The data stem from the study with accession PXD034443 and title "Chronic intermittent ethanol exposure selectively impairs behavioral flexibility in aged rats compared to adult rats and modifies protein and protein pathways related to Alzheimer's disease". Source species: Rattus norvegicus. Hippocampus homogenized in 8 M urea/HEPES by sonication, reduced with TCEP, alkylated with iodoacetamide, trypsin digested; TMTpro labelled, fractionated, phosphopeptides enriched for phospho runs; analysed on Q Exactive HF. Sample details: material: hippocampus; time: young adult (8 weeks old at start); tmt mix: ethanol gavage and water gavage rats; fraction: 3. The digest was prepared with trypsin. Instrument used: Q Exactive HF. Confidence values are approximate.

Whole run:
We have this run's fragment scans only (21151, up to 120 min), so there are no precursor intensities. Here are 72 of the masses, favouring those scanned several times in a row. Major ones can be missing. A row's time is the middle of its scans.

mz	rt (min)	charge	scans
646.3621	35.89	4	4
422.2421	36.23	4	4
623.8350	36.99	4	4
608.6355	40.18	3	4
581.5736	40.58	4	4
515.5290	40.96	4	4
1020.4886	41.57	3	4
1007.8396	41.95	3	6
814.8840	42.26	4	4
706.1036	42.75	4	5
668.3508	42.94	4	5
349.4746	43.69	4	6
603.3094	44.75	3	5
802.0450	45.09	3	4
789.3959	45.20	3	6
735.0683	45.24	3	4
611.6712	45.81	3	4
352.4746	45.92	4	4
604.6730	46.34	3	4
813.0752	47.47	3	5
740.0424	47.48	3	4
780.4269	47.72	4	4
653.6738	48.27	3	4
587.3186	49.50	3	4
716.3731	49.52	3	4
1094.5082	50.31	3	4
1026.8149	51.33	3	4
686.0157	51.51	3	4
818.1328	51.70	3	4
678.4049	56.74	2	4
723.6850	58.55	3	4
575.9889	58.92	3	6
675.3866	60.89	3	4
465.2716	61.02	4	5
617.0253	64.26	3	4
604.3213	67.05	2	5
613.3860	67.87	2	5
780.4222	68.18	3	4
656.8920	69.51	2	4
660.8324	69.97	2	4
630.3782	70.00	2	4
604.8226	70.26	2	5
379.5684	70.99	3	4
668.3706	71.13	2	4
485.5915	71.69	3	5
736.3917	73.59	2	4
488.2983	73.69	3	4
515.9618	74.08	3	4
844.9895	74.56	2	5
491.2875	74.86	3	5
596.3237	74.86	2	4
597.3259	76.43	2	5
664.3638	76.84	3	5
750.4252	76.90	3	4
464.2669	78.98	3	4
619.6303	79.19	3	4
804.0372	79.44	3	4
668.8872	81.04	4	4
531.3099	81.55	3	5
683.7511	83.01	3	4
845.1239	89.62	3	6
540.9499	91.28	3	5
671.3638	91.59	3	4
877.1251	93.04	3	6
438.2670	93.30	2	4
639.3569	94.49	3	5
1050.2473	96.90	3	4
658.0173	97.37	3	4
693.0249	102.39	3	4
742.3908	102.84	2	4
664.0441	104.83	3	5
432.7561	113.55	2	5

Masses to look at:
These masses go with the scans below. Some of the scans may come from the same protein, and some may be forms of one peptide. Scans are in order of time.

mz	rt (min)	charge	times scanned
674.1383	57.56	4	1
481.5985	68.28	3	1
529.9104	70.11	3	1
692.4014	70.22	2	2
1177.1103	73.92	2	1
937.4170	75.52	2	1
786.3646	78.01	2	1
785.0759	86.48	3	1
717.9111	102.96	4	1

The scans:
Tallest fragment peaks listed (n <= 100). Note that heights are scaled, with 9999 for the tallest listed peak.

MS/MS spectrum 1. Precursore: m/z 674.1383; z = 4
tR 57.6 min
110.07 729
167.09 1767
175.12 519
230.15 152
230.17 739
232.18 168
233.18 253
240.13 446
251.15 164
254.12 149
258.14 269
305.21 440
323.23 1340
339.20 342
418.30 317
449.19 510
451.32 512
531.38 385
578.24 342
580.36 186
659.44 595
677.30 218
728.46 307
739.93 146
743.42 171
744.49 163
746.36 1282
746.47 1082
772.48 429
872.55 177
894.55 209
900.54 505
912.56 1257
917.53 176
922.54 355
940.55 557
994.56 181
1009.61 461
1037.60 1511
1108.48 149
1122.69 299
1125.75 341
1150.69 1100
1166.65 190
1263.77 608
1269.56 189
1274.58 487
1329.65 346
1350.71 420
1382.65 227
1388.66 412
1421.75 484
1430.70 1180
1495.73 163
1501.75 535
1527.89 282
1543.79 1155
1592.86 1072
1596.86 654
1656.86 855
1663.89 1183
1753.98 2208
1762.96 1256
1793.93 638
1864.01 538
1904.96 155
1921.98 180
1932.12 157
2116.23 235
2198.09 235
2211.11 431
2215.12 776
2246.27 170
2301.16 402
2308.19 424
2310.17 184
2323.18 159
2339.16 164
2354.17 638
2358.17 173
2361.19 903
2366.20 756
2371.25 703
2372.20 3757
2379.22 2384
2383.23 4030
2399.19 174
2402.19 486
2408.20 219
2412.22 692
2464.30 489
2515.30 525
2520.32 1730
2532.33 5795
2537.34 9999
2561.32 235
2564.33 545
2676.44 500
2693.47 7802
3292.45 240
Annotated peaks:
m/z 451.32: y1
m/z 580.36: y2
m/z 1125.75: y4
m/z 1527.89: y8
m/z 1753.98: y10
m/z 418.30: b1
m/z 531.38: b2
m/z 659.44: b3
m/z 746.47: b4
m/z 940.55: b5
m/z 1037.60: b6
m/z 1166.65: b7
m/z 728.46: b4-H2O
m/z 922.54: b5-H2O
m/z 912.56: a5
m/z 1009.61: a6
m/z 110.07: immonium H
m/z 305.21: intact tag
Leading candidate: [+304.2071]-LIQSH[+57.0215]PESAEDLK[+304.2071]EK[+304.2071] (prob. 40%); alternatively none of these (prob. 60%)
Source protein: Spectrin alpha chain, non-erythrocytic 1 (Sptan1, P16086), if the peptide is right

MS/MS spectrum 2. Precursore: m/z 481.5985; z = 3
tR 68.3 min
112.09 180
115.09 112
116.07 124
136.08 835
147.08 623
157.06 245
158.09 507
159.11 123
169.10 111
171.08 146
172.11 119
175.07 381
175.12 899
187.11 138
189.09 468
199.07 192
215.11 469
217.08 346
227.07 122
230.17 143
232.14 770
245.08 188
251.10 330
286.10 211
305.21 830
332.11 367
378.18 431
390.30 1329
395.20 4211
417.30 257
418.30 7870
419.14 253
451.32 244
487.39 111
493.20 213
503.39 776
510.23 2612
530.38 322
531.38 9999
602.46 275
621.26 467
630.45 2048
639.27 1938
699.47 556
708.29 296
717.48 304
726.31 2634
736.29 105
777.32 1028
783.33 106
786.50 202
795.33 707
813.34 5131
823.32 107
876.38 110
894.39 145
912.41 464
Annotated peaks:
m/z 175.12: y1
m/z 232.14: y2
m/z 395.20: y3
m/z 510.23: y4
m/z 639.27: y5
m/z 726.31: y6
m/z 813.34: y7
m/z 912.41: y8
m/z 418.30: b1
m/z 531.38: b2
m/z 630.45: b3
m/z 717.48: b4
m/z 158.09: y1-NH3
m/z 215.11: y2-NH3
m/z 378.18: y3-NH3
m/z 493.20: y4-NH3
m/z 621.26: y5-H2O
m/z 708.29: y6-H2O
m/z 795.33: y7-H2O
m/z 894.39: y8-H2O
m/z 699.47: b4-H2O
m/z 786.50: b5-H2O
m/z 390.30: a1
m/z 503.39: a2
m/z 602.46: a3
m/z 147.08: int SS-CO
m/z 157.06: int SS-H2O
m/z 159.11: int VS-CO
m/z 169.10: int VS-H2O
m/z 175.07: int SS
m/z 187.11: int VS
m/z 189.09: int SE-CO
m/z 199.07: int SE-H2O
m/z 217.08: int SE
m/z 227.07: int ED-H2O
m/z 245.08: int ED
m/z 332.11: int SED
m/z 419.14: int SSED
m/z 112.09: immonium R-NH3
m/z 136.08: immonium Y
m/z 305.21: intact tag
Leading candidate: [+304.2071]-LLVSSEDYGR (prob. 99%)
Source protein: Spectrin alpha chain, non-erythrocytic 1 (Sptan1, P16086)

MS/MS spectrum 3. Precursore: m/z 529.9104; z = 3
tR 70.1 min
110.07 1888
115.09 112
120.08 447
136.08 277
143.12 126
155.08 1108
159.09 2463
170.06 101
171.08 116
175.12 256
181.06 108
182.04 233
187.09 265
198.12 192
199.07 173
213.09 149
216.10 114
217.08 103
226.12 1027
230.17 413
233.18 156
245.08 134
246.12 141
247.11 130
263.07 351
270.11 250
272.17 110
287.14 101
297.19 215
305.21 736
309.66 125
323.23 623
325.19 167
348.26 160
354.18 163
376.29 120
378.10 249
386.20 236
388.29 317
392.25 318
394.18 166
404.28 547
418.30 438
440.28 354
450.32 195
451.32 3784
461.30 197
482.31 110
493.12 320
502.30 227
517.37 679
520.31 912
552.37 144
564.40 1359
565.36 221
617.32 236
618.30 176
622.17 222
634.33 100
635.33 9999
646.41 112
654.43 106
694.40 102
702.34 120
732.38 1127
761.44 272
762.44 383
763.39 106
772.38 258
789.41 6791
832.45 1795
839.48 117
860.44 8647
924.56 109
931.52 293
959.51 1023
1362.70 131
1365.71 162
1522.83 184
Annotated peaks:
m/z 451.32: y1
m/z 564.40: y2
m/z 263.07: b2
m/z 378.10: b3
m/z 493.12: b4
m/z 622.17: b5
m/z 199.07: b2-CH4SO
m/z 159.09: immonium W
m/z 305.21: intact tag
Leading candidate: DM[+15.9949]DDEESWIK[+304.2071] (prob. 80%); alternatively none of these (prob. 20%)
Source protein: Spectrin alpha chain, non-erythrocytic 1 (Sptan1, P16086), if the peptide is right

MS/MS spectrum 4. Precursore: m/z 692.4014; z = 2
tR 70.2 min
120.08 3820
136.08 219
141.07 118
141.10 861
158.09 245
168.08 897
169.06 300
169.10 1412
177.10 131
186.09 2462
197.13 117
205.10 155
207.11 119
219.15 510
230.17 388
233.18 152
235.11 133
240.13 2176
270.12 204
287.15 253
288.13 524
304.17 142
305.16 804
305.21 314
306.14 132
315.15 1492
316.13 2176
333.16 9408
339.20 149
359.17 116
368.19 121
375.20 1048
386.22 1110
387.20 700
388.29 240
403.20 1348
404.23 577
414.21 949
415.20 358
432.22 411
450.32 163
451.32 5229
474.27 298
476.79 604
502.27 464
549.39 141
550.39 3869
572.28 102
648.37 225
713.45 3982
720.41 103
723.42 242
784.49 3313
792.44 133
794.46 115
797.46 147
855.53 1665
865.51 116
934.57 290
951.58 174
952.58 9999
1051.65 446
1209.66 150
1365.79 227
Annotated peaks:
m/z 451.32: y1
m/z 550.39: y2
m/z 713.45: y3
m/z 784.49: y4
m/z 855.53: y5
m/z 952.58: y6
m/z 476.79: y6^2
m/z 1051.65: y7
m/z 186.09: b2
m/z 333.16: b3
m/z 432.22: b4
m/z 168.08: b2-H2O
m/z 169.06: b2-NH3
m/z 315.15: b3-H2O
m/z 316.13: b3-NH3
m/z 414.21: b4-H2O
m/z 415.20: b4-NH3
m/z 158.09: a2
m/z 305.16: a3
m/z 404.23: a4
m/z 141.10: int PA-CO
m/z 169.10: int PA
m/z 177.10: int GF-CO
m/z 197.13: int VP
m/z 205.10: int GF
m/z 207.11: int AY-CO
m/z 235.11: int AY
m/z 240.13: int PAA
m/z 304.17: int GFV
m/z 306.14: int AAY
m/z 339.20: int VPAA
m/z 403.20: int PAAY
m/z 502.27: int PAAYV
m/z 120.08: immonium F
m/z 136.08: immonium Y
m/z 305.21: intact tag
Leading candidate: QGFVPAAYVK[+304.2071] (prob. 99%)
Source protein: Spectrin alpha chain, non-erythrocytic 1 (Sptan1, P16086)

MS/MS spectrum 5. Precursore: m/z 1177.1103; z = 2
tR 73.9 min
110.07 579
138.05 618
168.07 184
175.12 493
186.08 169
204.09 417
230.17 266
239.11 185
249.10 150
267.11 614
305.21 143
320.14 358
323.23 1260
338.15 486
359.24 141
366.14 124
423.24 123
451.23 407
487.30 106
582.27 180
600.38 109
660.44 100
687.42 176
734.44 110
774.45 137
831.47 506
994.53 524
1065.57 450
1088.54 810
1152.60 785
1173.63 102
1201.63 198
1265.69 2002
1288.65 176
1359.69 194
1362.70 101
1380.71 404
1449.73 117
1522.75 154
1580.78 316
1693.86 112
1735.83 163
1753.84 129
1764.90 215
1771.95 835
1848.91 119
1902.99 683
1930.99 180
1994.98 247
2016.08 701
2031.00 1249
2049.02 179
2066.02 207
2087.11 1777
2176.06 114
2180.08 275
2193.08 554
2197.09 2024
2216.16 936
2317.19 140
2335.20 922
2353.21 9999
Annotated peaks:
m/z 175.12: y1
m/z 359.24: y3
m/z 487.30: y4
m/z 600.38: y5
m/z 687.42: y6
m/z 774.45: y7
m/z 831.47: y8
m/z 994.53: y9
m/z 1065.57: y10
m/z 1152.60: y11
m/z 1265.69: y12
m/z 1380.71: y13
m/z 1088.54: b7
m/z 1201.63: b8
m/z 1288.65: b9
m/z 1359.69: b10
m/z 1522.75: b11
m/z 1753.84: b14
m/z 1994.98: b16
m/z 2066.02: b17
m/z 1362.70: y13-H2O
m/z 1449.73: y14-H2O
m/z 1580.78: y15-H2O
m/z 1693.86: y16-H2O
m/z 1764.90: y17-H2O
m/z 1735.83: b14-H2O
m/z 1848.91: b15-H2O
m/z 1173.63: a8
m/z 2353.21: parent
m/z 110.07: immonium H
m/z 305.21: intact tag
Leading candidate: [+304.2071]-HEALMSDLSAYGSSIQALR (prob. 99%)
Source protein: Spectrin alpha chain, non-erythrocytic 1 (Sptan1, P16086)

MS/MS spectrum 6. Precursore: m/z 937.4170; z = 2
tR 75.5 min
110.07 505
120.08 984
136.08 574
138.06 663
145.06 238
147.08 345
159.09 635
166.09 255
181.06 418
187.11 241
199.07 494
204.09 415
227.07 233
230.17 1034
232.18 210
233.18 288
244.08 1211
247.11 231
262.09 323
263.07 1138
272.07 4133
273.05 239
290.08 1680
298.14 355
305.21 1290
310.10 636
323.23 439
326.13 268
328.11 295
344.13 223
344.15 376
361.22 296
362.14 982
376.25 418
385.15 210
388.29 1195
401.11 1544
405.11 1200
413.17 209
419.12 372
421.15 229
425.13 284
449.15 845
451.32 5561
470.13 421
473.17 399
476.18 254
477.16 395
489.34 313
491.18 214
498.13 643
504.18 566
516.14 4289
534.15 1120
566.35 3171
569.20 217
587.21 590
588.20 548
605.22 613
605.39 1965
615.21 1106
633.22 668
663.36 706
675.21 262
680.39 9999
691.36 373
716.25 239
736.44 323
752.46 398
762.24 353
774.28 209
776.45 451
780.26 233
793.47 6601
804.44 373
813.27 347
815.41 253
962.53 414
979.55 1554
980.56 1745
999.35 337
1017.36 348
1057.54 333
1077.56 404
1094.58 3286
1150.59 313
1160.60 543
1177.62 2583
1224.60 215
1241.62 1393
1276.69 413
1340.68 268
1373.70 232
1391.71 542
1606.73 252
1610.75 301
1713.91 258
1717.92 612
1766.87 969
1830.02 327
Annotated peaks:
m/z 451.32: y1
m/z 566.35: y2
m/z 680.39: y3
m/z 793.47: y4
m/z 979.55: y5
m/z 1094.58: y6
m/z 1241.62: y7
m/z 1340.68: y8
m/z 290.08: b2
m/z 419.12: b3
m/z 534.15: b4
m/z 633.22: b5
m/z 780.26: b6
m/z 663.36: y3-NH3
m/z 776.45: y4-NH3
m/z 962.53: y5-NH3
m/z 1077.56: y6-NH3
m/z 1177.62: y7-CH4SO
m/z 1276.69: y8-CH4SO
m/z 1391.71: y9-CH4SO
m/z 272.07: b2-H2O
m/z 401.11: b3-H2O
m/z 516.14: b4-H2O
m/z 615.21: b5-H2O
m/z 716.25: b6-CH4SO
m/z 762.24: b6-H2O
m/z 1017.36: b8-CH4SO
m/z 262.09: a2
m/z 605.22: a5
m/z 247.11: int VM[+15.9949]
m/z 263.07: int M[+15.9949]D
m/z 326.13: int EDV-H2O
m/z 344.15: int EDV
m/z 362.14: int DVM[+15.9949]
m/z 405.11: int C[+57.0215]ED
m/z 449.15: int M[+15.9949]DW
m/z 477.16: int DVM[+15.9949]D
m/z 491.18: int EDVM[+15.9949]
m/z 504.18: int C[+57.0215]EDV
m/z 159.09: immonium W
m/z 305.21: intact tag
m/z 980.56: y5 iso1
Leading candidate: EC[+57.0215]EDVM[+15.9949]DWINDK[+304.2071] (prob. 99%)
Source protein: Spectrin alpha chain, non-erythrocytic 1 (Sptan1, P16086)

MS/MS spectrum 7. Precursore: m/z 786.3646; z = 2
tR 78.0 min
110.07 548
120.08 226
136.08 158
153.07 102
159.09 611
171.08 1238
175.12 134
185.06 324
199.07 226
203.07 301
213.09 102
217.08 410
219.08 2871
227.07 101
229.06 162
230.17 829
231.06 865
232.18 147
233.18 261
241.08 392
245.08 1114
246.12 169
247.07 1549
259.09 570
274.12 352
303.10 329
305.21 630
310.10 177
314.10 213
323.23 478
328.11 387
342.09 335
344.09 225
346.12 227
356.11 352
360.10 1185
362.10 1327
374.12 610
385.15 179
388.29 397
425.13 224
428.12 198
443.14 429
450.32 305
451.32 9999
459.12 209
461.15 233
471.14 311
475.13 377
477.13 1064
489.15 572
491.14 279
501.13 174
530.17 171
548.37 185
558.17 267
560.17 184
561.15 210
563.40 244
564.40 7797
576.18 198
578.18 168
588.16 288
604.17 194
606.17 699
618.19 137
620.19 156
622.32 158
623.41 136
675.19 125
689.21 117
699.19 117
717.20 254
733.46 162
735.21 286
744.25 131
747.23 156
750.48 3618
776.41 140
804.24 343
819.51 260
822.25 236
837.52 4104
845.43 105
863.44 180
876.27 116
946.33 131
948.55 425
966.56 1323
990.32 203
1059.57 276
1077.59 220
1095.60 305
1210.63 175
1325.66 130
Annotated peaks:
m/z 451.32: y1
m/z 564.40: y2
m/z 750.48: y3
m/z 837.52: y4
m/z 966.56: y5
m/z 1095.60: y6
m/z 1210.63: y7
m/z 1325.66: y8
m/z 247.07: b2
m/z 362.10: b3
m/z 477.13: b4
m/z 606.17: b5
m/z 735.21: b6
m/z 822.25: b7
m/z 733.46: y3-NH3
m/z 819.51: y4-H2O
m/z 948.55: y5-H2O
m/z 1077.59: y6-H2O
m/z 229.06: b2-H2O
m/z 344.09: b3-H2O
m/z 459.12: b4-H2O
m/z 588.16: b5-H2O
m/z 717.20: b6-H2O
m/z 804.24: b7-H2O
m/z 990.32: b8-H2O
m/z 219.08: a2
m/z 578.18: a5
m/z 199.07: int ES-H2O
m/z 203.07: int DD-CO
m/z 217.08: int ES
m/z 227.07: int DE-H2O
m/z 231.06: int DD
m/z 241.08: int EE-H2O
m/z 245.08: int DE
m/z 246.12: int SW-CO
m/z 259.09: int EE
m/z 274.12: int SW
m/z 328.11: int EES-H2O
m/z 342.09: int DDE-H2O
m/z 346.12: int EES
m/z 356.11: int DEE-H2O
m/z 360.10: int DDE
m/z 374.12: int DEE
m/z 461.15: int DEES
m/z 489.15: int DDEE
m/z 491.14: int MDDE
m/z 159.09: immonium W
m/z 305.21: intact tag
Leading candidate: DMDDEESWIK[+304.2071] (prob. 99%)
Source protein: Spectrin alpha chain, non-erythrocytic 1 (Sptan1, P16086)

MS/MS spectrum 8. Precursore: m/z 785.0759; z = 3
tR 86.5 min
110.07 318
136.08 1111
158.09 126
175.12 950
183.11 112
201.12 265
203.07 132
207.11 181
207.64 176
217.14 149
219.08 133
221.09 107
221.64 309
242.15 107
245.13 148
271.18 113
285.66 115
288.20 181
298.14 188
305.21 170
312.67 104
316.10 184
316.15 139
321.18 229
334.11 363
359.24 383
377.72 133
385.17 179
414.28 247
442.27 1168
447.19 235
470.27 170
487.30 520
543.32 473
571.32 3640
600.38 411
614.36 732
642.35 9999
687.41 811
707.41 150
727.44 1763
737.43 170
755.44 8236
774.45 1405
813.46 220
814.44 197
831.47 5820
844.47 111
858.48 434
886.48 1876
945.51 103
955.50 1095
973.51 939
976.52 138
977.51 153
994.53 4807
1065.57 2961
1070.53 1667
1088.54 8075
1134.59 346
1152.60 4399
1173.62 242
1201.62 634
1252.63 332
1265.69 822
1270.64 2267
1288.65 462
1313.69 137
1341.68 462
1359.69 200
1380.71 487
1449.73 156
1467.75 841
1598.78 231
Same neutral mass as scan 5, at another charge, but 13 min later. Recurring here: scan 5's y6, y7, y8, y9, y10, y11, y12 and y13.
Annotated peaks:
m/z 175.12: y1
m/z 288.20: y2
m/z 359.24: y3
m/z 487.30: y4
m/z 600.38: y5
m/z 687.41: y6
m/z 774.45: y7
m/z 831.47: y8
m/z 994.53: y9
m/z 1065.57: y10
m/z 1152.60: y11
m/z 1265.69: y12
m/z 1380.71: y13
m/z 1467.75: y14
m/z 1598.78: y15
m/z 442.27: b1
m/z 221.64: b1^2
m/z 571.32: b2
m/z 642.35: b3
m/z 755.44: b4
m/z 886.48: b5
m/z 973.51: b6
m/z 1088.54: b7
m/z 1201.62: b8
m/z 1288.65: b9
m/z 1359.69: b10
m/z 158.09: y1-NH3
m/z 271.18: y2-NH3
m/z 470.27: y4-NH3
m/z 813.46: y8-H2O
m/z 814.44: y8-NH3
m/z 976.52: y9-H2O
m/z 977.51: y9-NH3
m/z 1134.59: y11-H2O
m/z 1449.73: y14-H2O
m/z 312.67: b3-H2O^2
m/z 737.43: b4-H2O
m/z 955.50: b6-H2O
m/z 1070.53: b7-H2O
m/z 1270.64: b9-H2O
m/z 1341.68: b10-H2O
m/z 414.28: a1
m/z 543.32: a2
m/z 614.36: a3
m/z 727.44: a4
m/z 858.48: a5
m/z 945.51: a6
m/z 1173.62: a8
m/z 183.11: int LS-H2O
m/z 201.12: int LS
m/z 203.07: int SD
m/z 217.14: int LM-CO
m/z 219.08: int MS
m/z 221.09: int YG
m/z 242.15: int IQ
m/z 245.13: int LM
m/z 298.14: int SDL-H2O
m/z 316.10: int MSD-H2O
m/z 316.15: int SDL
m/z 334.11: int MSD
m/z 447.19: int LMSD
m/z 110.07: immonium H
m/z 136.08: immonium Y
m/z 305.21: intact tag
Leading candidate: [+304.2071]-HEALMSDLSAYGSSIQALR (prob. 99%)
Source protein: Spectrin alpha chain, non-erythrocytic 1 (Sptan1, P16086)

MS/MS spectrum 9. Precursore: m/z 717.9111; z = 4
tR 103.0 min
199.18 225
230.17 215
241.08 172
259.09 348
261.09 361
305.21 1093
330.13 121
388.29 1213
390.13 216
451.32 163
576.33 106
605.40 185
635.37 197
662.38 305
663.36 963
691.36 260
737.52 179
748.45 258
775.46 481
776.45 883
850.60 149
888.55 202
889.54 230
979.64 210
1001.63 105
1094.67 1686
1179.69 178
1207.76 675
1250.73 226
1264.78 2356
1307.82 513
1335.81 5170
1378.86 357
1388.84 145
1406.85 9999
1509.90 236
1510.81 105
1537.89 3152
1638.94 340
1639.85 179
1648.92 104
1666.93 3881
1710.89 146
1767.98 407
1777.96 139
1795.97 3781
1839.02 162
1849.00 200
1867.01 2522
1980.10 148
Annotated peaks:
m/z 451.32: y1
m/z 663.36: y3
m/z 776.45: y4
m/z 889.54: y5
m/z 737.52: b1
m/z 850.60: b2
m/z 979.64: b3
m/z 1094.67: b4
m/z 1207.76: b5
m/z 1264.78: b6
m/z 1335.81: b7
m/z 1406.85: b8
m/z 1537.89: b9
m/z 1666.93: b10
m/z 1795.97: b11
m/z 1867.01: b12
m/z 1980.10: b13
m/z 1388.84: b8-H2O
m/z 1648.92: b10-H2O
m/z 1777.96: b11-H2O
m/z 1849.00: b12-H2O
m/z 1307.82: a7
m/z 1378.86: a8
m/z 1509.90: a9
m/z 1638.94: a10
m/z 1767.98: a11
m/z 1839.02: a12
m/z 241.08: int EE-H2O
m/z 259.09: int EE
m/z 261.09: int ME
m/z 330.13: int EEA
m/z 390.13: int MEE
m/z 305.21: intact tag
Leading candidate: [+304.2071]-K[+304.2071]IEDLGAAMEEALILDN[-17.0265]K[+304.2071] (prob. 70%); alternatively none of these (prob. 30%)
Source protein: Spectrin alpha chain, non-erythrocytic 1 (Sptan1, P16086), if the peptide is right

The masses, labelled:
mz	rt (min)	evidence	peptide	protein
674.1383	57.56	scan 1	[+304.2071]-LIQSH[+57.0215]PESAEDLK[+304.2071]EK[+304.2071] (only a guess)	Sptan1, if the peptide is right
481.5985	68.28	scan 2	[+304.2071]-LLVSSEDYGR	Sptan1
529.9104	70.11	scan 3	DM[+15.9949]DDEESWIK[+304.2071] (uncertain)	Sptan1, if the peptide is right
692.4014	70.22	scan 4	QGFVPAAYVK[+304.2071]	Sptan1
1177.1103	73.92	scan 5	[+304.2071]-HEALMSDLSAYGSSIQALR	Sptan1
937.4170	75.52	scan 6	EC[+57.0215]EDVM[+15.9949]DWINDK[+304.2071]	Sptan1
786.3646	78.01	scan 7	DMDDEESWIK[+304.2071]	Sptan1
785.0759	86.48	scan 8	[+304.2071]-HEALMSDLSAYGSSIQALR	Sptan1
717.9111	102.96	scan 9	[+304.2071]-K[+304.2071]IEDLGAAMEEALILDN[-17.0265]K[+304.2071] (uncertain)	Sptan1, if the peptide is right

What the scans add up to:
- Scans 2, 4, 5, 6, 7 and 8: 5 peptides of Spectrin alpha chain, non-erythrocytic 1 (Sptan1, P16086). These scans cover residues 157-168, 932-950, 1013-1022, 1772-1781 and 1785-1794 of its 2472 residues. Scans 1, 3 and 9 may belong here too.